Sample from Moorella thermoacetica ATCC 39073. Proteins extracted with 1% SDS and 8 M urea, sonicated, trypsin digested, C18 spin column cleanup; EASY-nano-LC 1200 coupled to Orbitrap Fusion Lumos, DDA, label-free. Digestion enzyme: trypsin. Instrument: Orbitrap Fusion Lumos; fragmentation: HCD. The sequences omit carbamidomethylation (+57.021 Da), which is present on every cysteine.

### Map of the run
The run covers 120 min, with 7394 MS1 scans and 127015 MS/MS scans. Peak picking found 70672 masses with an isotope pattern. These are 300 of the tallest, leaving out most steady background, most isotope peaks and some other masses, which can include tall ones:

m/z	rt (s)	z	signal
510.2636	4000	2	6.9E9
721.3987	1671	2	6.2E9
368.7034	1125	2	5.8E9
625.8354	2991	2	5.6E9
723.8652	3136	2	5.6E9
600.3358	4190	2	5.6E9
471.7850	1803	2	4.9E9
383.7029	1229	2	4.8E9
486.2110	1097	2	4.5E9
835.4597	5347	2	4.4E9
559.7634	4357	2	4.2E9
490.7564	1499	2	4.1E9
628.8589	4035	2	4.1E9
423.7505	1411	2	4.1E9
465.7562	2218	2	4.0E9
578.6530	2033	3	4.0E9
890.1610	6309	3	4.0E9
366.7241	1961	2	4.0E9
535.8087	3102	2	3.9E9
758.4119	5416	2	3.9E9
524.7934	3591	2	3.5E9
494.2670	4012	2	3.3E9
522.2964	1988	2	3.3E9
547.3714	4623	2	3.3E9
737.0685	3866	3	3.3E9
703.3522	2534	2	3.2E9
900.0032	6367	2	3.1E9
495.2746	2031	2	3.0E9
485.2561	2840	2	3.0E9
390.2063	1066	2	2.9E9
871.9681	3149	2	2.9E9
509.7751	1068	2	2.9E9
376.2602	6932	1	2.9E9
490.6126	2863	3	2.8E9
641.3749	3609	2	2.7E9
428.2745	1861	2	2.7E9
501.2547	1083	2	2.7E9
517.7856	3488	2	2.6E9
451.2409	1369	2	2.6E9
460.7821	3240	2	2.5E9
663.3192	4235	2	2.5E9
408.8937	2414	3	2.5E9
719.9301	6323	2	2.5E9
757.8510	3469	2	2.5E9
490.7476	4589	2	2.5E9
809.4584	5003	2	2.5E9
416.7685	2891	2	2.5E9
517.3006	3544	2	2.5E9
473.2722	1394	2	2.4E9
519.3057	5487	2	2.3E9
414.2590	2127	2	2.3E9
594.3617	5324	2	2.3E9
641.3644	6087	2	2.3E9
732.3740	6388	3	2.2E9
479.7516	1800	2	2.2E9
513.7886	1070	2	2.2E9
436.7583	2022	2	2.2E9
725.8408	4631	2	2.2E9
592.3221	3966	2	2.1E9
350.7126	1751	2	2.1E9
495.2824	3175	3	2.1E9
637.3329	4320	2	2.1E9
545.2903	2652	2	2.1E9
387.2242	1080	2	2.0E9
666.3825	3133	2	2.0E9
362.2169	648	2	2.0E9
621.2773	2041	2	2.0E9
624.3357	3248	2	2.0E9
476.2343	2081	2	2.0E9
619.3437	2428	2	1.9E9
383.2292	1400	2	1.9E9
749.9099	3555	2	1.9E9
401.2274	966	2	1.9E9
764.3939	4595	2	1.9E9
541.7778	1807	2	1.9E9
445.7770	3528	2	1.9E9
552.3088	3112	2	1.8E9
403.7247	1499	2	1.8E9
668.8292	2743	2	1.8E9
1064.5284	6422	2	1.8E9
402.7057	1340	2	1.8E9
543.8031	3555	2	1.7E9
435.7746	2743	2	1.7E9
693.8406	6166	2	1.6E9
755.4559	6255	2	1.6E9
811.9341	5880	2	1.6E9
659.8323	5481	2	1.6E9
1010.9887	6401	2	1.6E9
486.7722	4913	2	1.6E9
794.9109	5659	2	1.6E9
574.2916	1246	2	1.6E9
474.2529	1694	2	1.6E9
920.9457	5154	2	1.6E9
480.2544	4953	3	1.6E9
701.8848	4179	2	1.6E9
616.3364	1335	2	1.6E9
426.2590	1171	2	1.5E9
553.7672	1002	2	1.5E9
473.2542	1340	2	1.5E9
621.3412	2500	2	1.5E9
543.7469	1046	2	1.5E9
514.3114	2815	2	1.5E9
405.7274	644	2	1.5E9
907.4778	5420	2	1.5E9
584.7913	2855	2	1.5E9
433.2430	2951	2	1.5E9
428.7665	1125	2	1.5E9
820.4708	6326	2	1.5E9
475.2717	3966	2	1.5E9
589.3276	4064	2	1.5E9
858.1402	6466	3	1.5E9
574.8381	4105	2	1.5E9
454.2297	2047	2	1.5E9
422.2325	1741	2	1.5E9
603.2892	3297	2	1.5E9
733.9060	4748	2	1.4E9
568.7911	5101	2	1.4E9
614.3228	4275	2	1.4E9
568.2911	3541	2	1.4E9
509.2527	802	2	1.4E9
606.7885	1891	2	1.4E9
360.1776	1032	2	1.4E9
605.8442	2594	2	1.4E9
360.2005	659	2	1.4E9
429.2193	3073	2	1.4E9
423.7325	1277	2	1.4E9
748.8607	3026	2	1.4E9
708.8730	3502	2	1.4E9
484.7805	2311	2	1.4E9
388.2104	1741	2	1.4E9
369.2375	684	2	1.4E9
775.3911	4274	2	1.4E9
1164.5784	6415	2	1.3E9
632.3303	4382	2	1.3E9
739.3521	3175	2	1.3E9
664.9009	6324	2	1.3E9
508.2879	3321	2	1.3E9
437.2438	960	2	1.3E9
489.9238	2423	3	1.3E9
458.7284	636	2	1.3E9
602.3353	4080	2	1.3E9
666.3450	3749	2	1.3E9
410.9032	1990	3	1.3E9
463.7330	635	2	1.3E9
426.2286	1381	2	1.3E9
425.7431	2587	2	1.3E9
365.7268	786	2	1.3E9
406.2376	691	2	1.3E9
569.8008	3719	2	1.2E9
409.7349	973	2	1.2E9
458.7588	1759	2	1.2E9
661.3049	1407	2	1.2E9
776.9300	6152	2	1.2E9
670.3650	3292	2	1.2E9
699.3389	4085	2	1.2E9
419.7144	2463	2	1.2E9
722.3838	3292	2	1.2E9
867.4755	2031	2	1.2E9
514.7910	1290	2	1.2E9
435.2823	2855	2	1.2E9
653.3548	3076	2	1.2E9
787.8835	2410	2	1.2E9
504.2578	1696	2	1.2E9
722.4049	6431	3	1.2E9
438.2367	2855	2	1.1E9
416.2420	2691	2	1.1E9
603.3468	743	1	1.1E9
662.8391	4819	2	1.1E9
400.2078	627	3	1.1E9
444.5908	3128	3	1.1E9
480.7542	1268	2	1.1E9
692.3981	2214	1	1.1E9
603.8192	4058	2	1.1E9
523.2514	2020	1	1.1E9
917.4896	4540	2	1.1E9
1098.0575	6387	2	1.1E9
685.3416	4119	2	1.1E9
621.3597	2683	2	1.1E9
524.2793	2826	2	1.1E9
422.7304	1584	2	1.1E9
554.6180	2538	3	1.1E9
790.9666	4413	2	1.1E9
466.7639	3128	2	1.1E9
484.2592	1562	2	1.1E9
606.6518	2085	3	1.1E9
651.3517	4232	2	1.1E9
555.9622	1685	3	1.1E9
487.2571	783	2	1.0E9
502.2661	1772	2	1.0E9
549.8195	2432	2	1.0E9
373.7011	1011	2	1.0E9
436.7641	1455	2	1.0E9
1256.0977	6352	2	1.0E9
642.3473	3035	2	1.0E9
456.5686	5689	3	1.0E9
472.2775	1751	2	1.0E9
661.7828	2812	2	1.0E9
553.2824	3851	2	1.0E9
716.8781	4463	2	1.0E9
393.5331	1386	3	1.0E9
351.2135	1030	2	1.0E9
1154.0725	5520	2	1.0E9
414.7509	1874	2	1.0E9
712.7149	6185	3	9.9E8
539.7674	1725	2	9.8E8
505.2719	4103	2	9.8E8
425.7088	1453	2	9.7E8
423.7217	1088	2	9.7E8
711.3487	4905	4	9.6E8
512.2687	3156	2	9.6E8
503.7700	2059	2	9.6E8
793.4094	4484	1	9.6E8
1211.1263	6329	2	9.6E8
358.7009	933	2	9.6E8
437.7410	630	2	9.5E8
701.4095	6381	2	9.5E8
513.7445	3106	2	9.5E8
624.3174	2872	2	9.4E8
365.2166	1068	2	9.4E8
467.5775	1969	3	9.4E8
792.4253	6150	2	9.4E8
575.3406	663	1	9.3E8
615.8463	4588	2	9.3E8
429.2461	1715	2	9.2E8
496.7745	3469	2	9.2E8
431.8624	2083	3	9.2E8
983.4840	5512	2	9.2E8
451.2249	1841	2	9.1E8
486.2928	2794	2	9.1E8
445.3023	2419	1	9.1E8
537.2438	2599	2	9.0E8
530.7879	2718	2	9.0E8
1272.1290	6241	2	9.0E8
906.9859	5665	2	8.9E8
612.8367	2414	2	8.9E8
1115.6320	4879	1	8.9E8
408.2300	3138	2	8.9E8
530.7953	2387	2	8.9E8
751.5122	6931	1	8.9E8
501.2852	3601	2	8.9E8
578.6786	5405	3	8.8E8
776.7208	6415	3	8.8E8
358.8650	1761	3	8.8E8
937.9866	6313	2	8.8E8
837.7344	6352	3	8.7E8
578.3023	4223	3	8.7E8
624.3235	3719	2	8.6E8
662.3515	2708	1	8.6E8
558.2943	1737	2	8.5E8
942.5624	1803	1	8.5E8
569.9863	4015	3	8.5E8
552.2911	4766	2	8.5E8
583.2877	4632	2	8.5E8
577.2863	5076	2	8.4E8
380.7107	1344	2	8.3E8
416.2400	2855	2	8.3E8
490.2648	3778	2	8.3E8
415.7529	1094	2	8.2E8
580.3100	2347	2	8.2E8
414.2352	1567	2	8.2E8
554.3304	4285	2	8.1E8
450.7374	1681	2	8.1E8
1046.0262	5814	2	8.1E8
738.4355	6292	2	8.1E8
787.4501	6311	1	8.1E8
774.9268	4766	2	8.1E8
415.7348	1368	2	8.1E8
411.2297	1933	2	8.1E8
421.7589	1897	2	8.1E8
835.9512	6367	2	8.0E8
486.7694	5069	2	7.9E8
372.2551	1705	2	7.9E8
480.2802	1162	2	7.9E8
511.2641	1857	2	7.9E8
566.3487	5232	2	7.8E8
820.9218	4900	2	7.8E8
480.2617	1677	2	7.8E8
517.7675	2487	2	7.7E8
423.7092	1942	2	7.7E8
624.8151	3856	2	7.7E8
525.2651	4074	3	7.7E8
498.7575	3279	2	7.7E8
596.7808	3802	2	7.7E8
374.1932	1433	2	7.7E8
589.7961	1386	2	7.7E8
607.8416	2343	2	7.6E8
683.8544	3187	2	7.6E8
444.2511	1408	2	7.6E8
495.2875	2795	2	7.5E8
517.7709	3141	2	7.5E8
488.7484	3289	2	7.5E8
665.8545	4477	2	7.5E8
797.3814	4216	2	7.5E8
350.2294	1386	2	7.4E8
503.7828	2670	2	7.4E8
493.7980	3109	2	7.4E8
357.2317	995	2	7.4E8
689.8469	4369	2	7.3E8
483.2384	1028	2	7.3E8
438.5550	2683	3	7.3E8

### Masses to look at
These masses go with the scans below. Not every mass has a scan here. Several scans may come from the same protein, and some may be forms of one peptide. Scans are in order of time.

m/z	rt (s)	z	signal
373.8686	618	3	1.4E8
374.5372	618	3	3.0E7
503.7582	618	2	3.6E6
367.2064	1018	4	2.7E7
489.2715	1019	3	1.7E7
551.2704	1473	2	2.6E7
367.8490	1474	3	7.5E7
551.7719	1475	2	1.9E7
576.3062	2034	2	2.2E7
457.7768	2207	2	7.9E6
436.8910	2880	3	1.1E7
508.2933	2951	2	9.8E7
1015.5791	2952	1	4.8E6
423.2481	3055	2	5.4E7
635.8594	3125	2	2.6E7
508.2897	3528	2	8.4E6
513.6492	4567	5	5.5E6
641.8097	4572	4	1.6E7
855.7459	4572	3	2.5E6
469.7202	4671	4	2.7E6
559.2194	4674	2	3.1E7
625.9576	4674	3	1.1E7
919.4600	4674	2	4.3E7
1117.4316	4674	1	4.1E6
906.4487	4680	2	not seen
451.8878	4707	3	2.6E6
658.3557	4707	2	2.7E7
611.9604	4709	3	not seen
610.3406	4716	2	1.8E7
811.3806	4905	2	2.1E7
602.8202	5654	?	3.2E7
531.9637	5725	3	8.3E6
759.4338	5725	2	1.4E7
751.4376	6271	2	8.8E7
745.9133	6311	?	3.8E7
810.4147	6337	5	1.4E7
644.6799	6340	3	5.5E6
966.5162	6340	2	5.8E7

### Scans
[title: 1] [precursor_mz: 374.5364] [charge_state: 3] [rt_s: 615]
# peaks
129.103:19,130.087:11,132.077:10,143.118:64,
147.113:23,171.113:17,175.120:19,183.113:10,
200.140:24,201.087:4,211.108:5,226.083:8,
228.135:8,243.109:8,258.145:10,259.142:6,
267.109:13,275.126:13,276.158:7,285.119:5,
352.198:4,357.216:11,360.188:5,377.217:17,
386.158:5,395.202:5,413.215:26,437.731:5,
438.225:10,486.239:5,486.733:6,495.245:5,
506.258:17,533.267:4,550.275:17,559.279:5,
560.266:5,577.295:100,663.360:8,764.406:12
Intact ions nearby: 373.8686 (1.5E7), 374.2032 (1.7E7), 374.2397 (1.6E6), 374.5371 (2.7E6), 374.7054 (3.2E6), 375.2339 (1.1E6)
Call: LNQTLHHEK isolated at M+2
Confidence: confident
Alternatives: -
Source protein: Polyamine aminopropyltransferase (speE, Q2RHH3)
Fragment matches: 129.10 is y1-H2O | 130.09 is y1-NH3 | 147.11 is y1 | 200.14 is a2 | 211.11 is b2-NH3 | 228.14 is b2 | 258.15 is y2-H2O | 276.16 is y2 | 352.20 is internal-TLH | 395.20 is y3-H2O | 413.22 is y3 | 437.73 is y7-H2O 2+ | 438.23 is y7-NH3 2+ | 495.25 is y8-NH3 2+ | 550.28 is y4 | 663.36 is y5 | 764.41 is y6

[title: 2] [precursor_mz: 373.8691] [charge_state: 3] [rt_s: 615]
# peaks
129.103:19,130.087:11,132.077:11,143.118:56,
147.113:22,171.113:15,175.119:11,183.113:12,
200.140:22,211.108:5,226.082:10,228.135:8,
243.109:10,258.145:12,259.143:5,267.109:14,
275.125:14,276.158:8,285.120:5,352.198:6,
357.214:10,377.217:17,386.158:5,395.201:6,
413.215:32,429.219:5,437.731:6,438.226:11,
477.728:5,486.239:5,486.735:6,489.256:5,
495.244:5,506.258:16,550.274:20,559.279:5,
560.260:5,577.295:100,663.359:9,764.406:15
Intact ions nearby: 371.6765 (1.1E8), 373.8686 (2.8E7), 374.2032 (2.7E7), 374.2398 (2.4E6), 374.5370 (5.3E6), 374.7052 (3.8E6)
Call: LNQTLHHEK
Confidence: confident
Alternatives: -
Source protein: Polyamine aminopropyltransferase (speE, Q2RHH3)
Fragment matches: 129.10 is y1-H2O | 130.09 is y1-NH3 | 147.11 is y1 | 200.14 is a2 | 211.11 is b2-NH3 | 228.14 is b2 | 258.15 is y2-H2O | 276.16 is y2 | 352.20 is internal-TLH | 395.20 is y3-H2O | 413.22 is y3 | 437.73 is y7-H2O 2+ | 438.23 is y7-NH3 2+ | 489.26 is internal-TLHH | 495.24 is y8-NH3 2+ | 550.27 is y4 | 663.36 is y5 | 764.41 is y6

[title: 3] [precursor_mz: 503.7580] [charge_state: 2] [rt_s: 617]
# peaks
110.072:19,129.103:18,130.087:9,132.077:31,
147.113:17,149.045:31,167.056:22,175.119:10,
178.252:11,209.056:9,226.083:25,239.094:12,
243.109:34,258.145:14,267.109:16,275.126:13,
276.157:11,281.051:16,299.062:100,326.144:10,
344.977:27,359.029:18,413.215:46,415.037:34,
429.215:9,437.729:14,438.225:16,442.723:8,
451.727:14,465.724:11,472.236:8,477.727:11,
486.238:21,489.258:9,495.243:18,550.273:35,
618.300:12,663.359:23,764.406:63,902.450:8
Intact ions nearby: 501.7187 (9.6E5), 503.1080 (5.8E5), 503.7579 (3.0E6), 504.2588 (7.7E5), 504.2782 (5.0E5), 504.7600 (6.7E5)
Compared with scan 2, the neutral mass is about 113.08 Da lighter. The two peak together, so the shorter may have broken off the longer in the ion source. Recurring here: scan 2's y1, y2, y3, y4, y5 and y6.
Call: NQTLHHEK
Confidence: confident
Alternatives: -
Source protein: Polyamine aminopropyltransferase (speE, Q2RHH3)
Fragment matches: 110.07 is immonium H | 129.10 is y1-H2O | 130.09 is y1-NH3 | 147.11 is y1 | 226.08 is b2-NH3 | 243.11 is b2 | 258.15 is y2-H2O | 267.11 is internal-HE | 275.13 is internal-HH | 276.16 is y2 | 326.14 is b3-H2O | 413.22 is y3 | 437.73 is y7-H2O 2+ | 438.23 is y7-NH3 2+ | 489.26 is internal-TLHH | 495.24 is parent-NH3 2+ | 550.27 is y4 | 663.36 is y5 | 764.41 is y6

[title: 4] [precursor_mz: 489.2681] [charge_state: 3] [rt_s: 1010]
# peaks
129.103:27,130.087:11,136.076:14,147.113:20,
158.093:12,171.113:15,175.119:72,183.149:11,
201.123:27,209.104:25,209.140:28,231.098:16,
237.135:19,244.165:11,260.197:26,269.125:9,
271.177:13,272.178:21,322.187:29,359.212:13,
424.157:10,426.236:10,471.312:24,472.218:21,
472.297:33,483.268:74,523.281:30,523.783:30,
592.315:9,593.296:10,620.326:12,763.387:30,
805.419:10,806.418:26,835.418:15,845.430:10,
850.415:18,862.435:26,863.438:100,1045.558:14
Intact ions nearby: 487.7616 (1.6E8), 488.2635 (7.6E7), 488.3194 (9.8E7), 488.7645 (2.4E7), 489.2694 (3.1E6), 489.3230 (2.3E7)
Call: IAHVPLNTHPNPR
Confidence: probable
Alternatives: -
Source protein: Polyamine aminopropyltransferase (speE, Q2RHH3)
Fragment matches: 158.09 is y1-NH3 | 175.12 is y1 | 322.19 is b3 | 426.24 is internal-PLNT | 483.27 is y4 | 523.28 is y9 2+ | 523.78 is y9 2+ isotope | 620.33 is y5 | 835.42 is y7 | 1045.56 is y9

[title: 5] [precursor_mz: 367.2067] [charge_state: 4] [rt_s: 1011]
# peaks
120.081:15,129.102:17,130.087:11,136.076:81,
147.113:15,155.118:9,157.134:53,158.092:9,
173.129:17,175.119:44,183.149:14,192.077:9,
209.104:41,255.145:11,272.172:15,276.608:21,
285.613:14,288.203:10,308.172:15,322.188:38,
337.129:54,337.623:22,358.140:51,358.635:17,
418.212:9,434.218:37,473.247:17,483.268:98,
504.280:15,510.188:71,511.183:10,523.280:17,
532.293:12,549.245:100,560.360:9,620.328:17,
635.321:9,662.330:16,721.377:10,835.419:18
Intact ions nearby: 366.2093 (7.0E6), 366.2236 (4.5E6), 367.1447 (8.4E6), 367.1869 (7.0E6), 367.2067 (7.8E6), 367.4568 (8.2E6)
The same neutral mass as scan 4, in a different charge state and at about the same time. Shared peaks include scan 4's b3, y1, y4, y5, y7 and y9 2+.
Call: IAHVPLNTHPNPR
Confidence: confident
Alternatives: -
Source protein: Polyamine aminopropyltransferase (speE, Q2RHH3)
Fragment matches: 157.13 is a2 | 158.09 is y1-NH3 | 175.12 is y1 | 255.15 is y2-NH3 | 272.17 is y2 | 308.17 is internal-AHV | 322.19 is b3 | 418.21 is y7 2+ | 483.27 is y4 | 523.28 is y9 2+ | 532.29 is b10-NH3 2+ | 620.33 is y5 | 721.38 is y6 | 835.42 is y7

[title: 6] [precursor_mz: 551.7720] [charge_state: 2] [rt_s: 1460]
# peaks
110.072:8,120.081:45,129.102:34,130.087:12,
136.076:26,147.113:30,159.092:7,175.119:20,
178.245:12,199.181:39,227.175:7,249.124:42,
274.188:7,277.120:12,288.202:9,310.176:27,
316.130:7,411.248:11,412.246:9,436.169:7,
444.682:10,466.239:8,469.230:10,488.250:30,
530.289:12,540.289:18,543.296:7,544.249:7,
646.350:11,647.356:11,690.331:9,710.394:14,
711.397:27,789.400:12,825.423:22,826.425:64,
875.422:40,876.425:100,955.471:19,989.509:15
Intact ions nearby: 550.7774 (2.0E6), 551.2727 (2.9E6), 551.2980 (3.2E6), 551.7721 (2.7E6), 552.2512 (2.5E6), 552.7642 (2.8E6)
Call: FEDGIEHVR isolated at M+1
Confidence: confident
Alternatives: -
Source protein: Polyamine aminopropyltransferase (speE, Q2RHH3)
Fragment matches: 110.07 is immonium H | 120.08 is immonium F | 175.12 is y1 | 249.12 is a2 | 274.19 is y2 | 277.12 is b2 | 411.25 is y3 | 540.29 is y4 | 710.39 is y6 | 711.40 is y6 isotope | 825.42 is y7 | 826.43 is y7 isotope

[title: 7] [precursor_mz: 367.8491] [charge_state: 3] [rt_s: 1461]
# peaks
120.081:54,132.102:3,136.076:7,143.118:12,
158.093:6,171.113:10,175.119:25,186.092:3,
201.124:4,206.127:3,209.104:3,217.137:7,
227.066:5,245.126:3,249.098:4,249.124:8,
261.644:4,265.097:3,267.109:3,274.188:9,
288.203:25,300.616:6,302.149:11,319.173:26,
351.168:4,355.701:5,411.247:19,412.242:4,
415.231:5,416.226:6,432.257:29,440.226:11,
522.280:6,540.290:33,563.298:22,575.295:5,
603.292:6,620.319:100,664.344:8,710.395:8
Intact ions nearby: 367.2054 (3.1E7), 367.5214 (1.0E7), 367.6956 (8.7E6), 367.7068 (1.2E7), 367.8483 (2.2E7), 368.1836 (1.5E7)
Call: FEDGIEHVR
Confidence: confident
Alternatives: -
Source protein: Polyamine aminopropyltransferase (speE, Q2RHH3)
Fragment matches: 120.08 is immonium F | 158.09 is y1-NH3 | 175.12 is y1 | 206.13 is y3 2+ | 249.12 is a2 | 261.64 is y4-H2O 2+ | 274.19 is y2 | 355.70 is y6 2+ | 411.25 is y3 | 522.28 is y4-H2O | 540.29 is y4 | 710.40 is y6

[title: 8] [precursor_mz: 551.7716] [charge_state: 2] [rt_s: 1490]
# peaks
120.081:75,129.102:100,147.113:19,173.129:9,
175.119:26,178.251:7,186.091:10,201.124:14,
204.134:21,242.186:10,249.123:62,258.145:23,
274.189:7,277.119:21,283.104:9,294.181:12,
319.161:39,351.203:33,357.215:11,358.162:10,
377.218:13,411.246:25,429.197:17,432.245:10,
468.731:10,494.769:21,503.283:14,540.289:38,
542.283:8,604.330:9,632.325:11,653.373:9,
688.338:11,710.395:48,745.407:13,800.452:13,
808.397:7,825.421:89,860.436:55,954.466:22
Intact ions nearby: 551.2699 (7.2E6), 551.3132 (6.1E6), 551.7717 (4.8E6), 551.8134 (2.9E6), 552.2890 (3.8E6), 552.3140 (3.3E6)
Call: FEDGIEHVR isolated at M+1
Confidence: confident
Alternatives: -
Source protein: Polyamine aminopropyltransferase (speE, Q2RHH3)
Fragment matches: 120.08 is immonium F | 175.12 is y1 | 249.12 is a2 | 274.19 is y2 | 277.12 is b2 | 411.25 is y3 | 468.73 is y8-H2O 2+ | 540.29 is y4 | 653.37 is y5 | 710.40 is y6 | 808.40 is y7-NH3 | 825.42 is y7 | 954.47 is y8

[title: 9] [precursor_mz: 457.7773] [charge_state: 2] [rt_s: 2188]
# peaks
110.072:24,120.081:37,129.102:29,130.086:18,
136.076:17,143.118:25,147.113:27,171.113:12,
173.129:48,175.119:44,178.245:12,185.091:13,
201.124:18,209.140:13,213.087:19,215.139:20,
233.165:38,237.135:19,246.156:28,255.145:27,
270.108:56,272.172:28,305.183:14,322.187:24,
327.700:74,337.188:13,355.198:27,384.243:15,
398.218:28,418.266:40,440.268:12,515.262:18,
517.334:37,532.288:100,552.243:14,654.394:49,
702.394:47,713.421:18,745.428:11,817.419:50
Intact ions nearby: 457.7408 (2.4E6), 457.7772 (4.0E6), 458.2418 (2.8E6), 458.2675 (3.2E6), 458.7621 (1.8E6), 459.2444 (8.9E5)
Call: FLHVLGTK
Confidence: confident
Alternatives: -
Source protein: Peptidase C56, PfpI (Moth_2087, Q2RGQ9)
Fragment matches: 110.07 is immonium H | 120.08 is immonium F | 129.10 is y1-H2O | 130.09 is y1-NH3 | 147.11 is y1 | 201.12 is y4-NH3 2+ | 233.17 is a2 | 305.18 is y3 | 327.70 is y6 2+ | 384.24 is y7 2+ | 398.22 is b3 | 418.27 is y4 | 517.33 is y5 | 654.39 is y6

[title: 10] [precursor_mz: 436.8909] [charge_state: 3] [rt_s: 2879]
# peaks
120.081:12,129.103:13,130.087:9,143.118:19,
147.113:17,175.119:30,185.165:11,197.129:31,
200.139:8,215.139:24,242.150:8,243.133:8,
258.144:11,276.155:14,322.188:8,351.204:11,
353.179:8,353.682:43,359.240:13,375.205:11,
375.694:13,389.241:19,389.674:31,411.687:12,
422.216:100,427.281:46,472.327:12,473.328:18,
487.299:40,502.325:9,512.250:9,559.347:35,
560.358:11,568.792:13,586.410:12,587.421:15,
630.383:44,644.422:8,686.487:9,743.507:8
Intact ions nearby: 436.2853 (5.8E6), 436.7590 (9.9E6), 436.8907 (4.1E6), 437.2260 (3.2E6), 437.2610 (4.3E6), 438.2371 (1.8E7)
Call: TALVIGGGDGGVVR and a calcium ion in place of two protons (+37.947 Da), position not fixed by the fragments
Confidence: possible
Alternatives: -
Source protein: Polyamine aminopropyltransferase (speE, Q2RHH3), if the peptide is right
Fragment matches: 175.12 is y1 | 487.30 is y5 | 512.25 is y11 2+ | 568.79 is y12 2+

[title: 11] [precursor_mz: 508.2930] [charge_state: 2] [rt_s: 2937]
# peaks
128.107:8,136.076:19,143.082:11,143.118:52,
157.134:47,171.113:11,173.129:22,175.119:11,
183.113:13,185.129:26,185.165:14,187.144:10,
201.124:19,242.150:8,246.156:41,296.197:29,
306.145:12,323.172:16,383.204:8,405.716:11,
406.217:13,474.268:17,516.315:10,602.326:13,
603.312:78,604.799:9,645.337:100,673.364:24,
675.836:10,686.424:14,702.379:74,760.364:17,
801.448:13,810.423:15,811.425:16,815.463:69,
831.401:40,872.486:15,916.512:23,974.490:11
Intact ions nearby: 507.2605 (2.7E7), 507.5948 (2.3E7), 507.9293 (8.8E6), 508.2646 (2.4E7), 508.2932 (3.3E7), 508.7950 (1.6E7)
Call: VTLVEIDAR
Confidence: confident
Alternatives: -
Source protein: Polyamine aminopropyltransferase (speE, Q2RHH3)
Fragment matches: 173.13 is a2 | 175.12 is y1 | 183.11 is b2-H2O | 201.12 is b2 | 246.16 is y2 | 296.20 is b3-H2O | 474.27 is y4 | 603.31 is y5 | 702.38 is y6 | 815.46 is y7 | 916.51 is y8
Looks chimeric with: GIAAYAYHAGELGAR, charge 3, m/z 507.26; its peaks: 171.11 is b2 | 242.15 is b3 | 602.33 is y6 | 673.36 is y7 | 810.42 is y8

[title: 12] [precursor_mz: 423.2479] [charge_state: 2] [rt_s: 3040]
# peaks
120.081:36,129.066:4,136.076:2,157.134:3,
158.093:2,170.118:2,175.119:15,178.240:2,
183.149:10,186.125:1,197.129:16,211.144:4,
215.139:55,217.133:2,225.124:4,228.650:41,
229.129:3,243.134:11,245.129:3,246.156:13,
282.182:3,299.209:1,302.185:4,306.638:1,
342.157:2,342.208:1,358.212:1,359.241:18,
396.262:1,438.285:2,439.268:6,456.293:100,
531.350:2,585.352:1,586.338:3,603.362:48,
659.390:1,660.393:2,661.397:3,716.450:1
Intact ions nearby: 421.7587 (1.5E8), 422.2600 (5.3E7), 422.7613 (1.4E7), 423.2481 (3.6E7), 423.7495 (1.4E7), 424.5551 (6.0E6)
Call: EIFPIAR
Confidence: confident
Alternatives: -
Source protein: Polyamine aminopropyltransferase (speE, Q2RHH3)
Fragment matches: 120.08 is immonium F | 158.09 is y1-NH3 | 175.12 is y1 | 183.15 is internal-PI-CO | 211.14 is internal-PI | 215.14 is a2 | 217.13 is internal-FP-CO | 225.12 is b2-H2O | 228.65 is y4 2+ | 229.13 is y2-NH3 | 243.13 is b2 | 245.13 is internal-FP | 246.16 is y2 | 282.18 is internal-PIA | 302.19 is y5 2+ | 358.21 is internal-IFP | 359.24 is y3 | 438.29 is y4-H2O | 439.27 is y4-NH3 | 456.29 is y4 | 586.34 is y5-NH3 | 603.36 is y5 | 716.45 is y6

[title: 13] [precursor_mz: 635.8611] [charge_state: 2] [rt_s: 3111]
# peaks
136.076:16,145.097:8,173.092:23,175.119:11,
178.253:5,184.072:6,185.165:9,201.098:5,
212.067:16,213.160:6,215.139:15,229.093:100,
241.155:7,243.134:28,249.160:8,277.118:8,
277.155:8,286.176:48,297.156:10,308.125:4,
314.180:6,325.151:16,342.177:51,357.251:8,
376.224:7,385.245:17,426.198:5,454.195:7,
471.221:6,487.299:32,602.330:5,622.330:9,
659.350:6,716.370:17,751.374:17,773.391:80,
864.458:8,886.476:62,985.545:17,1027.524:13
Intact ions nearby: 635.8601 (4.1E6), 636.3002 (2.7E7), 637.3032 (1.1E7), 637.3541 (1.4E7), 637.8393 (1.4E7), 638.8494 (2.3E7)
Call: TALVIGGGDGGVVR
Confidence: confident
Alternatives: -
Source protein: Polyamine aminopropyltransferase (speE, Q2RHH3)
Fragment matches: 145.10 is a2 | 173.09 is b2 | 175.12 is y1 | 185.17 is internal-LV-CO | 213.16 is internal-LV | 286.18 is b3 | 357.25 is a4 | 385.25 is b4 | 487.30 is y5 | 602.33 is y6 | 659.35 is y7 | 716.37 is y8 | 773.39 is y9 | 886.48 is y10 | 985.55 is y11

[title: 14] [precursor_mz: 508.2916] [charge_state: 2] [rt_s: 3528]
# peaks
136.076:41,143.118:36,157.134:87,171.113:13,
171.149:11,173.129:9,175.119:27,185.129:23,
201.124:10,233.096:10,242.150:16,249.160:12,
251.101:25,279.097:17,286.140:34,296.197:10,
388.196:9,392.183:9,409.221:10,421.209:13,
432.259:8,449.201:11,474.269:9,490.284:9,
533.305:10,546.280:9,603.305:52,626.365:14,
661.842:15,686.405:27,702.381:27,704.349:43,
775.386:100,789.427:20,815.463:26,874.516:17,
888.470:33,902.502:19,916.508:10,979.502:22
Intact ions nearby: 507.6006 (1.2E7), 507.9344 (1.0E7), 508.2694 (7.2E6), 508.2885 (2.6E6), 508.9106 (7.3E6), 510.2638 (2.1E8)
Call: VTLVELADR
Confidence: likely
Alternatives: VTLVEIDAR [unlikely]
Another sequence also explains some of the peaks.
Fragment matches under the best match: 173.13 is a2 | 175.12 is y1 | 201.12 is b2 | 296.20 is b3-H2O | 474.27 is y4 | 603.31 is y5 | 702.38 is y6 | 815.46 is y7 | 916.51 is y8
Looks chimeric with: ALGIDYIATGHYAR, charge 3, m/z 507.60; its peaks: 185.13 is b2 | 242.15 is b3 | 409.22 is y3 | 546.28 is y4 | 704.35 is y6 | 775.39 is y7 | 888.47 is y8

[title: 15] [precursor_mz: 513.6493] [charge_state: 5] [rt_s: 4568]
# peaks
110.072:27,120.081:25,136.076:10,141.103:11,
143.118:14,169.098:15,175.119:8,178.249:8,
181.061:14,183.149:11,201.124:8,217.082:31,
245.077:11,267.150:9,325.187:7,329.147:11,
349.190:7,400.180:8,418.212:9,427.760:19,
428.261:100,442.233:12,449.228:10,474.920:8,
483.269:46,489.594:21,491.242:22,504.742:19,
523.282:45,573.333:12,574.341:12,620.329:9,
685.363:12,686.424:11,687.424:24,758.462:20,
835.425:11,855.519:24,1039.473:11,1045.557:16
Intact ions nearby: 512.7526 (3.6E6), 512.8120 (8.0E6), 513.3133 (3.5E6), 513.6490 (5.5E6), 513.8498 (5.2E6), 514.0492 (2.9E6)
Relative to scan 5, this peptide measures about 1098.41 Da heavier. Recurring here: scan 5's y1, y4, y5, y7, y7 2+ and y9 2+.
Call: DEFFYHEMIAHVPLNTHPNPR
Confidence: probable
Alternatives: -
Source protein: Polyamine aminopropyltransferase (speE, Q2RHH3)
Fragment matches: 110.07 is immonium H | 120.08 is immonium F | 136.08 is immonium Y | 175.12 is y1 | 217.08 is a2 | 245.08 is b2 | 325.19 is internal-PLN | 349.19 is y9 3+ | 418.21 is y7 2+ | 483.27 is y4 | 523.28 is y9 2+ | 620.33 is y5 | 835.43 is y7 | 1045.56 is y9

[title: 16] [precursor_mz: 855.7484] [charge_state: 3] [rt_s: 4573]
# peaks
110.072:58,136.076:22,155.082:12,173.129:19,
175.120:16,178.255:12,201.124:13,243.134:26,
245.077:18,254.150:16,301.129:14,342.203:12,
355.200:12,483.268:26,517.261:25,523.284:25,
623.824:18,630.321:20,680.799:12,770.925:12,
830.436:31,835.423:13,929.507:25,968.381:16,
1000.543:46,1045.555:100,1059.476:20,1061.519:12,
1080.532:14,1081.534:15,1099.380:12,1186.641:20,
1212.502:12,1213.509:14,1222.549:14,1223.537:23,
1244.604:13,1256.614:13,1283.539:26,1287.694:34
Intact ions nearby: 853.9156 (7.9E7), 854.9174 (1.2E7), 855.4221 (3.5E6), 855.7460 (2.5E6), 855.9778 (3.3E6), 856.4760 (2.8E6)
Call: DEFFYHEMIAHVPLNTHPNPR isolated at M+1
Confidence: probable
Alternatives: -
Source protein: Polyamine aminopropyltransferase (speE, Q2RHH3)
Fragment matches: 110.07 is immonium H | 136.08 is immonium Y | 175.12 is y1 | 245.08 is b2 | 483.27 is y4 | 523.28 is y9 2+ | 835.42 is y7 | 968.38 is b7 | 1045.56 is y9 | 1212.50 is b9 | 1213.51 is b9 isotope | 1283.54 is b10

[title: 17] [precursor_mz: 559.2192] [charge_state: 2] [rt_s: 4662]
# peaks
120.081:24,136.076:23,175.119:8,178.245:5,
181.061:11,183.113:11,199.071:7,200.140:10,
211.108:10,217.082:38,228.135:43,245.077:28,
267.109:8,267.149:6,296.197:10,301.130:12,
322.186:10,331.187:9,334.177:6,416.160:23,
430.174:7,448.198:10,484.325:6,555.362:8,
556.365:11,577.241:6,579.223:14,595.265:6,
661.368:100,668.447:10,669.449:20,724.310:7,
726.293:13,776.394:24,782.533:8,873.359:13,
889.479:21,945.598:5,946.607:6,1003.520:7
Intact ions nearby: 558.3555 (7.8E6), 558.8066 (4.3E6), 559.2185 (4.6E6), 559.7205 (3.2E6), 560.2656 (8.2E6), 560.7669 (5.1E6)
Call: DEFFYHEM
Confidence: confident
Alternatives: -
Source protein: Polyamine aminopropyltransferase (speE, Q2RHH3)
Fragment matches: 120.08 is immonium F | 136.08 is immonium Y | 217.08 is a2 | 245.08 is b2 | 416.16 is y3 | 430.17 is internal-YHE | 448.20 is internal-FYH | 577.24 is internal-FYHE | 579.22 is y4 | 595.27 is internal-FFYH | 726.29 is y5 | 873.36 is y6

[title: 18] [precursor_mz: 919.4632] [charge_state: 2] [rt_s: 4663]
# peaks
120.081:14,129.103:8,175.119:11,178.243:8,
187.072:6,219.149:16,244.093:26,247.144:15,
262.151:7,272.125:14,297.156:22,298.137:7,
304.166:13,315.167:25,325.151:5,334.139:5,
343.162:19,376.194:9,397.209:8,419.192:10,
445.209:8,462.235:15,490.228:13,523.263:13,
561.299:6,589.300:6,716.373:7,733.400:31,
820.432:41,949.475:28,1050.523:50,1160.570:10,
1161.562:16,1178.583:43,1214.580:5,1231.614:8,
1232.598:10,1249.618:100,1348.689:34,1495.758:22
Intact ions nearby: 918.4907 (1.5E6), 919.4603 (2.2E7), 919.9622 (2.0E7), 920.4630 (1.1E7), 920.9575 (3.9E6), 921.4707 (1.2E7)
Call: ADGVFVAQTESPIFNSR
Confidence: confident
Alternatives: -
Source protein: Polyamine aminopropyltransferase (speE, Q2RHH3)
Fragment matches: 120.08 is immonium F | 175.12 is y1 | 187.07 is b2 | 219.15 is internal-VF-CO | 244.09 is b3 | 247.14 is internal-VF | 262.15 is y2 | 272.13 is internal-DGV | 304.17 is internal-GVF | 315.17 is a4 | 325.15 is b4-H2O | 343.16 is b4 | 376.19 is y3 | 419.19 is internal-DGVF | 462.24 is a5 | 490.23 is b5 | 523.26 is y4 | 589.30 is b6 | 716.37 is y6-NH3 | 733.40 is y6 | 820.43 is y7 | 949.48 is y8 | 1050.52 is y9 | 1160.57 is y10-H2O | 1161.56 is y10-NH3 | 1178.58 is y10 | 1231.61 is y11-H2O | 1232.60 is y11-NH3 | 1249.62 is y11 | 1348.69 is y12 | 1495.76 is y13

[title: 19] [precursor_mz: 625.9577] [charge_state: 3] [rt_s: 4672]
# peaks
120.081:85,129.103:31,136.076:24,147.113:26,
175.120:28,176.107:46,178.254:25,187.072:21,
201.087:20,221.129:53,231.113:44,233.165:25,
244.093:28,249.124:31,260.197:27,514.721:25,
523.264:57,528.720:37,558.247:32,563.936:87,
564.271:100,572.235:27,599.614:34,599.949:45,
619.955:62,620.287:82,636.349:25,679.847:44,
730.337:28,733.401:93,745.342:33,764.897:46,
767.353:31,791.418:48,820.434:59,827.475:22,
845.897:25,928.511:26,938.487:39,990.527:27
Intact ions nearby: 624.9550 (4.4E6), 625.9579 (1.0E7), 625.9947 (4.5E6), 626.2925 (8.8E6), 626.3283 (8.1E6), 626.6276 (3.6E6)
Compared with scan 18, the neutral mass is about 37.94 Da heavier. Recurring here: scan 18's b2, b3, y1, y4, y6 and y7.
Call: ADGVFVAQTESPIFNSR with a calcium ion in place of two protons (+37.947 Da) (unlocalised)
Confidence: probable
Alternatives: -
Source protein: Polyamine aminopropyltransferase (speE, Q2RHH3)
Fragment matches: 120.08 is immonium F | 175.12 is y1 | 187.07 is b2 | 244.09 is b3 | 523.26 is y4 | 563.94 is y15 3+ | 564.27 is y15 3+ isotope | 619.96 is parent-H2O 3+ | 620.29 is parent-NH3 3+ | 636.35 is y5 | 733.40 is y6 | 767.35 is y13 2+ | 820.43 is y7

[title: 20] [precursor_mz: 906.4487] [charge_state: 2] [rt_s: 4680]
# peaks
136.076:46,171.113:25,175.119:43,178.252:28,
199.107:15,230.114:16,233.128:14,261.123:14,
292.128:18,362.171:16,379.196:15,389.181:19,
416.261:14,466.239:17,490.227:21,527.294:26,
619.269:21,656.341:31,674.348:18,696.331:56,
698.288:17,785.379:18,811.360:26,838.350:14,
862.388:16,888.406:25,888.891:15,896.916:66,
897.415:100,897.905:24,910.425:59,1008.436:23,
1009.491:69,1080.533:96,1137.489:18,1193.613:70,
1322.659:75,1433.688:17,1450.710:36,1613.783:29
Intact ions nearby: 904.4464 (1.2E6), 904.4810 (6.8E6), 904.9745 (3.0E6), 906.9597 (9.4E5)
Call: TPYQELAVVDTEAYGR
Confidence: confident
Alternatives: -
Source protein: Polyamine aminopropyltransferase (speE, Q2RHH3)
Fragment matches: 136.08 is immonium Y | 171.11 is a2 | 175.12 is y1 | 199.11 is b2 | 233.13 is internal-PY-CO | 261.12 is internal-PY | 292.13 is internal-YQ | 362.17 is b3 | 389.18 is internal-PYQ | 466.24 is y4 | 490.23 is b4 | 619.27 is b5 | 696.33 is y6 | 785.38 is b7-H2O | 811.36 is y7 | 910.43 is y8 | 1009.49 is y9 | 1080.53 is y10 | 1193.61 is y11 | 1322.66 is y12 | 1433.69 is y13-NH3 | 1450.71 is y13 | 1613.78 is y14

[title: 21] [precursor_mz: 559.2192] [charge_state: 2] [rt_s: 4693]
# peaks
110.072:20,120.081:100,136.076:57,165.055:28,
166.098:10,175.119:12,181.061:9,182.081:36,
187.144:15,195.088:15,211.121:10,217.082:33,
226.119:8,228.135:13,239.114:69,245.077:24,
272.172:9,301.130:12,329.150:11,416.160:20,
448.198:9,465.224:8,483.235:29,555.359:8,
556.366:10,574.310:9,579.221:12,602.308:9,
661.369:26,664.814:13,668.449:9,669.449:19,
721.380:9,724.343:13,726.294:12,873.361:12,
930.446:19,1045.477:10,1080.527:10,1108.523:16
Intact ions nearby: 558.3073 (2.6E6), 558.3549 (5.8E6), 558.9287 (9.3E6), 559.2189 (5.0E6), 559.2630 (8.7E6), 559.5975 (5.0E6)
The same precursor as scan 17. Shared peaks include that scan's b2, y3, y4, y5 and y6.
Call: DEFFYHEM
Confidence: likely
Alternatives: -
Source protein: Polyamine aminopropyltransferase (speE, Q2RHH3), if the peptide is right
Fragment matches: 110.07 is immonium H | 120.08 is immonium F | 136.08 is immonium Y | 217.08 is a2 | 245.08 is b2 | 416.16 is y3 | 448.20 is internal-FYH | 579.22 is y4 | 726.29 is y5 | 873.36 is y6

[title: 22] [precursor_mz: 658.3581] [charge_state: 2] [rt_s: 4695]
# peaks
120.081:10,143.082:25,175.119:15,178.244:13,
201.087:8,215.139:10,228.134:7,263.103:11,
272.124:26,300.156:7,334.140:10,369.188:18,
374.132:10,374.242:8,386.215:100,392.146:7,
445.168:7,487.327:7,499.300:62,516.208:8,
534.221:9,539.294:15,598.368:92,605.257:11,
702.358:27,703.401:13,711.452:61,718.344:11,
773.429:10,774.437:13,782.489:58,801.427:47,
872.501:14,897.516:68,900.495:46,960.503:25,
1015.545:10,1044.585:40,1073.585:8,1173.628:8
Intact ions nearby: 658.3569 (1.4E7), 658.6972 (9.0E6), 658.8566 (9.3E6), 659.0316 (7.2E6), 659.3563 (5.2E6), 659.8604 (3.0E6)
Call: AAEFDALVIPGGR
Confidence: probable
Alternatives: -
Source protein: Peptidase C56, PfpI (Moth_2087, Q2RGQ9)
Fragment matches: 120.08 is immonium F | 143.08 is b2 | 175.12 is y1 | 201.09 is internal-AE | 263.10 is internal-FD | 272.12 is b3 | 300.16 is internal-DAL | 334.14 is internal-FDA | 369.19 is y4-NH3 | 374.13 is internal-EFD-H2O | 386.22 is y4 | 392.15 is internal-EFD | 499.30 is y5 | 516.21 is b5-H2O | 534.22 is b5 | 598.37 is y6 | 605.26 is b6 | 711.45 is y7 | 718.34 is b7 | 782.49 is y8 | 897.52 is y9 | 1044.59 is y10 | 1173.63 is y11
Looks chimeric with: AVRPDYVVLGEASELNLK, charge 3, m/z 658.36; its peaks: 374.24 is y3 | 487.33 is y4 | 539.29 is b5 | 702.36 is b6 | 703.40 is y6 | 774.44 is y7 | 801.43 is b7 | 900.50 is b8 | 960.50 is y9 | 1073.59 is y10

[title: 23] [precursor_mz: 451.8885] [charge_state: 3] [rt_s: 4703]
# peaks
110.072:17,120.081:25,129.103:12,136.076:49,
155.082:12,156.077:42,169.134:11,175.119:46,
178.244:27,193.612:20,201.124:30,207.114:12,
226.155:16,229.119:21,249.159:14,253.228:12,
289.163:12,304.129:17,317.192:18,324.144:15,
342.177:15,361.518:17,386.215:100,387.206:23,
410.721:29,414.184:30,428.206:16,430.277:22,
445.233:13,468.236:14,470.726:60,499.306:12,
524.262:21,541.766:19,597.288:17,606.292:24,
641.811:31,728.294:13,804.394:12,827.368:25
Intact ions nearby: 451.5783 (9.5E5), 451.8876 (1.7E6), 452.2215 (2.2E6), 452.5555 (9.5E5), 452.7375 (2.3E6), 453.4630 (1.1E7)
Against scan 22, this peptide measures about 37.94 Da heavier. Recurring here: that scan's y1, y4 and y5.
Call: AAEFDALVIPGGR plus a calcium ion in place of two protons (+37.947 Da), site not determined
Confidence: probable
Alternatives: -
Source protein: Peptidase C56, PfpI (Moth_2087, Q2RGQ9)
Fragment matches: 120.08 is immonium F | 175.12 is y1 | 193.61 is y4 2+ | 289.16 is y3 | 361.52 is y10 3+ | 386.22 is y4 | 428.21 is y12 3+ | 468.24 is y9 2+ | 499.31 is y5 | 541.77 is y10 2+ | 597.29 is y11-H2O 2+ | 606.29 is y11 2+ | 641.81 is y12 2+

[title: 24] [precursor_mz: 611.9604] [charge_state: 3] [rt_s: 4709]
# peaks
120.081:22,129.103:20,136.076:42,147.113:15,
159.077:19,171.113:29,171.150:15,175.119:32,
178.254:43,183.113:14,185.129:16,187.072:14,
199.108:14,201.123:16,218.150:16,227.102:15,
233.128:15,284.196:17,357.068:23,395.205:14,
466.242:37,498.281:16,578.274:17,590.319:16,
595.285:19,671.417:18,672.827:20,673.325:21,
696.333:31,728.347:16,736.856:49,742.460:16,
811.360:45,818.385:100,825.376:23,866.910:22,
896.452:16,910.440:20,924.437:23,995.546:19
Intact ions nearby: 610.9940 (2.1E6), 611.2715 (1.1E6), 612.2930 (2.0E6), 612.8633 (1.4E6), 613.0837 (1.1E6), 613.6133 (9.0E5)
Relative to scan 20, this peptide measures about 21.98 Da heavier. The peaks in common include that scan's b2, y1, y4, y6 and y7.
Call: TPYQELAVVDTEAYGR, carrying a sodium ion in place of a proton (+21.982 Da) at an undetermined site
Confidence: probable
Alternatives: -
Source protein: Polyamine aminopropyltransferase (speE, Q2RHH3)
Fragment matches: 136.08 is immonium Y | 171.11 is a2 | 175.12 is y1 | 185.13 is internal-LA | 199.11 is b2 | 284.20 is internal-LAV | 395.21 is y3 | 466.24 is y4 | 578.27 is y15 3+ | 595.29 is y5 | 672.83 is y12 2+ | 673.33 is y12 2+ isotope | 696.33 is y6 | 728.35 is y13-NH3 2+ | 736.86 is y13 2+ | 811.36 is y7 | 818.39 is y14 2+ | 825.38 is b7 | 866.91 is y15 2+

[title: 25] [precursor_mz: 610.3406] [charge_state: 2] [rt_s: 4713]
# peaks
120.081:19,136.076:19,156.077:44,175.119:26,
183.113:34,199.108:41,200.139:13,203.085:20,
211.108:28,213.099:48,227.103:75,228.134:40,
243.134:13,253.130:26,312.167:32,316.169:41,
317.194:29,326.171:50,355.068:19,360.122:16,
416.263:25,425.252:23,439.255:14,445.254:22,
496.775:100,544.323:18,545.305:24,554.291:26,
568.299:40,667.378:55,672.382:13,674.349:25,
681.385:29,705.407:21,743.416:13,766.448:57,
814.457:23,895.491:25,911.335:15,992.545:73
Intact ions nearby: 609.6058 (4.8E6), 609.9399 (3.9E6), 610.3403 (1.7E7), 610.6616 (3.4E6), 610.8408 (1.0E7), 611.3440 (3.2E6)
Call: LNPEVLEIVGH
Confidence: confident
Alternatives: -
Source protein: Peptidase C56, PfpI (Moth_2087, Q2RGQ9)
Fragment matches: 156.08 is y1 | 199.11 is internal-PE-CO | 200.14 is a2 | 211.11 is b2-NH3 | 213.10 is y2 | 227.10 is internal-PE | 228.13 is b2 | 243.13 is internal-LE | 312.17 is y3 | 326.17 is internal-PEV | 425.25 is y4 | 439.26 is internal-PEVL | 496.78 is y9 2+ | 554.29 is y5 | 568.30 is internal-PEVLE | 667.38 is y6 | 681.39 is internal-PEVLEI | 766.45 is y7 | 895.49 is y8 | 992.55 is y9

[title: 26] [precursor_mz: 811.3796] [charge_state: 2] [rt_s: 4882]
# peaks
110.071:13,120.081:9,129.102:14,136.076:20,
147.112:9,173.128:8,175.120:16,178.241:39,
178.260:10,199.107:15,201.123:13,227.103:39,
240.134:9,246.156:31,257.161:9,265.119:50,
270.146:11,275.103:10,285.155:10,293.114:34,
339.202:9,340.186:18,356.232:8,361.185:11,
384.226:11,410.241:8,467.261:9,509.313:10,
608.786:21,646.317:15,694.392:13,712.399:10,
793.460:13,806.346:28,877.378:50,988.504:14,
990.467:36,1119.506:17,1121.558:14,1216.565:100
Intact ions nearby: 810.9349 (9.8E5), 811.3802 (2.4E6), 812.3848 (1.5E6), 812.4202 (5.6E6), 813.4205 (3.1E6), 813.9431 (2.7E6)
Call: EYLPEIACGLDDAR
Confidence: confident
Alternatives: -
Source protein: Polyamine aminopropyltransferase (speE, Q2RHH3)
Fragment matches: 136.08 is immonium Y | 175.12 is y1 | 199.11 is internal-PE-CO | 227.10 is internal-PE | 246.16 is y2 | 265.12 is a2 | 275.10 is b2-H2O | 293.11 is b2 | 340.19 is internal-LPE | 361.19 is y3 | 608.79 is y11 2+ | 646.32 is y6 | 806.35 is y7 | 877.38 is y8 | 990.47 is y9 | 1119.51 is y10 | 1216.57 is y11

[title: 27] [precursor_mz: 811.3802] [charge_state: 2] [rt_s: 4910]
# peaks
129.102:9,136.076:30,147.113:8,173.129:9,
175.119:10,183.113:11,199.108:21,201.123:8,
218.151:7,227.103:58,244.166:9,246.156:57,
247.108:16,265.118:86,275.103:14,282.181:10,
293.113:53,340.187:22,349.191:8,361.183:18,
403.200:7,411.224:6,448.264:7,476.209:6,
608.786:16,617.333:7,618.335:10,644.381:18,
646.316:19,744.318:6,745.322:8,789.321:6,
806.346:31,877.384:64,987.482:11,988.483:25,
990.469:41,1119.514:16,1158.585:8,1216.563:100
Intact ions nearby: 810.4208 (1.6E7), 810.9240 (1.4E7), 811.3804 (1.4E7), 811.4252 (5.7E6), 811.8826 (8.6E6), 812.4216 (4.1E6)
Same precursor as scan 26 and at about the same time. Recurring here: that scan's y3, y6, y7, y8, y9, y10, y11 and y11 2+.
Call: EYLPEIACGLDDAR
Confidence: confident
Alternatives: -
Source protein: Polyamine aminopropyltransferase (speE, Q2RHH3)
Fragment matches: 136.08 is immonium Y | 175.12 is y1 | 199.11 is internal-PE-CO | 227.10 is internal-PE | 246.16 is y2 | 265.12 is a2 | 275.10 is b2-H2O | 293.11 is b2 | 340.19 is internal-LPE | 361.18 is y3 | 411.22 is internal-PEIA | 476.21 is y4 | 608.79 is y11 2+ | 646.32 is y6 | 789.32 is y7-NH3 | 806.35 is y7 | 877.38 is y8 | 990.47 is y9 | 1119.51 is y10 | 1216.56 is y11

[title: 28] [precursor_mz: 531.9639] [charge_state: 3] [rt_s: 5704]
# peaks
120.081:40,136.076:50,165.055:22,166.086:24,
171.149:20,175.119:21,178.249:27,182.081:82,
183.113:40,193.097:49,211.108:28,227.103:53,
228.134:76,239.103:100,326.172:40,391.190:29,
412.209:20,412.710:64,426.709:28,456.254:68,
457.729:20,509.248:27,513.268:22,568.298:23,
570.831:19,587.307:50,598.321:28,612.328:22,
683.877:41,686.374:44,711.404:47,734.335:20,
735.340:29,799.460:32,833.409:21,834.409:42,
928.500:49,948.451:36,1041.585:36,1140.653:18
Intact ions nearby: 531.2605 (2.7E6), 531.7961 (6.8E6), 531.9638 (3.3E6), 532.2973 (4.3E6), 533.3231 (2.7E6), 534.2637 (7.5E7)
Against scan 25, the neutral mass is about 374.20 Da heavier. Shared peaks include that scan's b2. Moved by the same mass: scan 25's y2 to 587.31 (y5 here), y3 to 686.37 (y6 here), y4 to 799.46 (y7 here), y5 to 928.50 (y8 here), y6 to 1041.59 (y9 here).
Call: LNPEVLEIVGHFAR
Confidence: confident
Alternatives: -
Source protein: Peptidase C56, PfpI (Moth_2087, Q2RGQ9)
Fragment matches: 120.08 is immonium F | 175.12 is y1 | 211.11 is b2-NH3 | 228.13 is b2 | 326.17 is internal-PEV | 456.25 is y12 3+ | 568.30 is internal-PEVLE | 570.83 is y10 2+ | 587.31 is y5 | 683.88 is y12 2+ | 686.37 is y6 | 799.46 is y7 | 928.50 is y8 | 1041.59 is y9 | 1140.65 is y10

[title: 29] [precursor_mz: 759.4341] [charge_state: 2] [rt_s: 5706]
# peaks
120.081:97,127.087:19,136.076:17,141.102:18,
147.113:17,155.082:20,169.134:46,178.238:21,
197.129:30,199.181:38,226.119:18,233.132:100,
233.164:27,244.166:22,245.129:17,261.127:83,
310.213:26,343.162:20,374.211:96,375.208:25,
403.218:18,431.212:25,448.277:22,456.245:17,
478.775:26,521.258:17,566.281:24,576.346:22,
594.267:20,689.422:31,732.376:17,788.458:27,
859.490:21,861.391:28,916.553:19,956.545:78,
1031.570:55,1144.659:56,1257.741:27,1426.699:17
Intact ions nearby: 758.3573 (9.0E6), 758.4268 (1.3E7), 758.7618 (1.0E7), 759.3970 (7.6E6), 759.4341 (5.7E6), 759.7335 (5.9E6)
Call: M[Oxidation]LLLDNIIQTTVK
Confidence: confident
Alternatives: -
Source protein: Polyamine aminopropyltransferase (speE, Q2RHH3)
Fragment matches: 147.11 is y1 | 197.13 is b2-CH4SO | 233.13 is a2 | 261.13 is b2 | 310.21 is b3-CH4SO | 343.16 is internal-LDN | 374.21 is b3 | 448.28 is y4 | 456.25 is internal-LLDN | 689.42 is y6 | 916.55 is y8 | 1031.57 is y9 | 1144.66 is y10 | 1257.74 is y11

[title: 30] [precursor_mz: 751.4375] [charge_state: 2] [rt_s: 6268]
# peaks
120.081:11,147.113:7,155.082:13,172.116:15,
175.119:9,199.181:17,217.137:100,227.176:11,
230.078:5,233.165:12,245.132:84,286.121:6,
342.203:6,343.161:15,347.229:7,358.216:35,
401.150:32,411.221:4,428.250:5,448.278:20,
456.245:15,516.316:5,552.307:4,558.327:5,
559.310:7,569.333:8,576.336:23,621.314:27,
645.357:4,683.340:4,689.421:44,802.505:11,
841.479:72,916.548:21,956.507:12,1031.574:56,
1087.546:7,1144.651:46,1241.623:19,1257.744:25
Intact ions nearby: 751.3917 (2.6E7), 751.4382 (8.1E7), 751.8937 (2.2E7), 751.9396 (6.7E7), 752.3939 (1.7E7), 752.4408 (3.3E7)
Compared with scan 29, the neutral mass is about 15.99 Da lighter. Recurring here: that scan's y1, y4, y6, y8, y9, y10 and y11. Moved by the same mass: scan 29's b2 to 245.13, b3 to 358.22.
Call: MLLLDNIIQTTVK
Confidence: confident
Alternatives: -
Source protein: Polyamine aminopropyltransferase (speE, Q2RHH3)
Fragment matches: 147.11 is y1 | 199.18 is internal-LL-CO | 217.14 is a2 | 227.18 is internal-LL | 230.08 is internal-DN | 245.13 is b2 | 342.20 is internal-LLD | 343.16 is internal-LDN | 347.23 is y3 | 358.22 is b3 | 448.28 is y4 | 456.25 is internal-LLDN | 558.33 is y5-H2O | 559.31 is y5-NH3 | 576.34 is y5 | 683.34 is b6-NH3 | 689.42 is y6 | 802.51 is y7 | 916.55 is y8 | 1031.57 is y9 | 1144.65 is y10 | 1257.74 is y11
Looks chimeric with: FLPGMDPVELLDR, charge 2, m/z 751.39; its peaks: 175.12 is y1 | 516.32 is y4 | 645.36 is y5 | 841.48 is y7 | 956.51 is y8 | 1087.55 is y9 | 1241.62 is y11

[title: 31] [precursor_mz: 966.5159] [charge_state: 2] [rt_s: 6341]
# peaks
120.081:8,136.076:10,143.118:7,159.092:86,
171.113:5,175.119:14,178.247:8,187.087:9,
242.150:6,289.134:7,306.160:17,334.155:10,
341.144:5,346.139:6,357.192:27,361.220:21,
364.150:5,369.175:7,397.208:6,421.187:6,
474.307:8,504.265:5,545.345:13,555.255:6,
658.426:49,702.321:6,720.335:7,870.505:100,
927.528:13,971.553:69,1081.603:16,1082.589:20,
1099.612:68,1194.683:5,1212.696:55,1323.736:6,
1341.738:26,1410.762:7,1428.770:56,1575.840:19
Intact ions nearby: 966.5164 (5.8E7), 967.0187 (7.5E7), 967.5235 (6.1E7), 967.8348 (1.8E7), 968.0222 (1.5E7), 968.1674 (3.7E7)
Call: GIWFSELQTPDLAISVR
Confidence: confident
Alternatives: -
Source protein: Polyamine aminopropyltransferase (speE, Q2RHH3)
Fragment matches: 120.08 is immonium F | 143.12 is a2 | 159.09 is immonium W | 171.11 is b2 | 175.12 is y1 | 242.15 is internal-LQ | 306.16 is internal-WF-CO | 334.16 is internal-WF | 346.14 is internal-FSE-H2O | 357.19 is b3 | 361.22 is y3 | 364.15 is internal-FSE | 397.21 is internal-PDLA | 421.19 is internal-WFS | 474.31 is y4 | 504.27 is b4 | 545.35 is y5 | 658.43 is y6 | 702.32 is b6-H2O | 720.34 is b6 | 870.51 is y8 | 971.55 is y9 | 1081.60 is y10-H2O | 1082.59 is y10-NH3 | 1099.61 is y10 | 1194.68 is y11-H2O | 1212.70 is y11 | 1323.74 is y12-H2O | 1341.74 is y12 | 1410.76 is y13-H2O | 1428.77 is y13 | 1575.84 is y14

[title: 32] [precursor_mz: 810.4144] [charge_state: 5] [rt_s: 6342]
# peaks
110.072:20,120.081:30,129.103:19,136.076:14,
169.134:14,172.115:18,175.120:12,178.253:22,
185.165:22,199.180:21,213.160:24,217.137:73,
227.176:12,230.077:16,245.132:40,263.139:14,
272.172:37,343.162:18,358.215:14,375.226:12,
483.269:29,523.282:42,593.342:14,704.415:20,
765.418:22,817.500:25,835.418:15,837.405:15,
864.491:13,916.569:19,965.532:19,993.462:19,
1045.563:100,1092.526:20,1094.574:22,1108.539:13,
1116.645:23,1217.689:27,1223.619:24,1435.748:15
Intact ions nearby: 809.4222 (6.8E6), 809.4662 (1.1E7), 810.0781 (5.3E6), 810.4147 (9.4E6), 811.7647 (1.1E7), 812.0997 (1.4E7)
Call: MLLLDN[Deamidated]IIQTTVKDEFFYHEMIAHVPLNTHPNPR
Confidence: possible
Alternatives: MLLLDNIIQ[Deamidated]TTVKDEFFYHEMIAHVPLNTHPNPR [unlikely]; MLLLDNIIQTTVKDEFFYHEMIAHVPLNTHPNPR isolated at M+1 [unlikely]
A deamidated peptide is hard to tell from a heavier isotope of the unmodified one.
Source protein: Polyamine aminopropyltransferase (speE, Q2RHH3), if the peptide is right
Fragment matches under the best match: 110.07 is immonium H | 120.08 is immonium F | 136.08 is immonium Y | 175.12 is y1 | 199.18 is internal-LL-CO | 217.14 is a2 | 227.18 is internal-LL | 245.13 is b2 | 272.17 is y2 | 358.22 is b3 | 483.27 is y4 | 523.28 is y9 2+ | 835.42 is y7 | 1045.56 is y9

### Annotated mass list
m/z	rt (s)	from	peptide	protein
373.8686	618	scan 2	LNQTLHHEK	speE
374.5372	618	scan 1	LNQTLHHEK isolated at M+2	speE
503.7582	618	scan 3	NQTLHHEK	speE
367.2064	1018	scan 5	IAHVPLNTHPNPR	speE
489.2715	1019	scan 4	IAHVPLNTHPNPR	speE
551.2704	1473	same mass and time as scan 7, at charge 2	FEDGIEHVR	speE
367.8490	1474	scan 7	FEDGIEHVR	speE
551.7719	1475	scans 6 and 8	FEDGIEHVR isolated at M+1	speE
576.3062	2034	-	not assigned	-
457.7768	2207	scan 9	FLHVLGTK	Peptidase C56, PfpI (Q2RGQ9)
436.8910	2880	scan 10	TALVIGGGDGGVVR plus a calcium ion in place of two protons (+37.947 Da), site not determined (only a guess)	speE, if the peptide is right
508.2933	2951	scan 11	VTLVEIDAR	speE
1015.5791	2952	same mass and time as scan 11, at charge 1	VTLVEIDAR	speE
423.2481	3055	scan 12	EIFPIAR	speE
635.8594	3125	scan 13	TALVIGGGDGGVVR	speE
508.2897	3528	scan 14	VTLVELADR (uncertain)	-
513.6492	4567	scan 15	DEFFYHEMIAHVPLNTHPNPR	speE
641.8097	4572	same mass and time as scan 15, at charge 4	DEFFYHEMIAHVPLNTHPNPR	speE
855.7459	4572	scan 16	DEFFYHEMIAHVPLNTHPNPR isolated at M+1	speE
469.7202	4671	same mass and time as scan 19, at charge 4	ADGVFVAQTESPIFNSR and a calcium ion in place of two protons (+37.947 Da), position not fixed by the fragments	speE
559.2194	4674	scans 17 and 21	DEFFYHEM	speE
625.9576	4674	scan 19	ADGVFVAQTESPIFNSR and a calcium ion in place of two protons (+37.947 Da), position not fixed by the fragments	speE
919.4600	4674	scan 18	ADGVFVAQTESPIFNSR	speE
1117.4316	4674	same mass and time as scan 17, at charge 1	DEFFYHEM	speE
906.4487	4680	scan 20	TPYQELAVVDTEAYGR	speE
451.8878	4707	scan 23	AAEFDALVIPGGR, carrying a calcium ion in place of two protons (+37.947 Da) at an undetermined site	Peptidase C56, PfpI (Q2RGQ9)
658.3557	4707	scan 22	AAEFDALVIPGGR	Peptidase C56, PfpI (Q2RGQ9)
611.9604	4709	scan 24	TPYQELAVVDTEAYGR plus a sodium ion in place of a proton (+21.982 Da), site not determined	speE
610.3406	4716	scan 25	LNPEVLEIVGH	Peptidase C56, PfpI (Q2RGQ9)
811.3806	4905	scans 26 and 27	EYLPEIACGLDDAR	speE
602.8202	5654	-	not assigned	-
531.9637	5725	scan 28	LNPEVLEIVGHFAR	Peptidase C56, PfpI (Q2RGQ9)
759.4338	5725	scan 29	M[Oxidation]LLLDNIIQTTVK	speE
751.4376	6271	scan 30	MLLLDNIIQTTVK	speE
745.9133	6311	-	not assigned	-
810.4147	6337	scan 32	MLLLDN[Deamidated]IIQTTVKDEFFYHEMIAHVPLNTHPNPR (only a guess)	speE, if the peptide is right
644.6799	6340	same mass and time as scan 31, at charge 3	GIWFSELQTPDLAISVR	speE
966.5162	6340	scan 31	GIWFSELQTPDLAISVR	speE

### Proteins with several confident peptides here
- Scans 1, 2, 3, 4, 5, 6, 7, 8, 11, 12, 13, 15, 16, 17, 18, 19, 20, 24, 26, 27, 29, 30 and 31: 14 peptides of Polyamine aminopropyltransferase (speE, Q2RHH3). These scans cover residues 3-92, 103-111, 118-131, 136-144, 182-198 and 209-215 of its 283 residues. Scans 10, 21 and 32 may belong here too.
- Scans 9, 22, 23, 25 and 28: 4 peptides of Peptidase C56, PfpI (Moth_2087, Q2RGQ9). These scans cover residues 78-90, 97-110 and 183-190 of its 193 residues.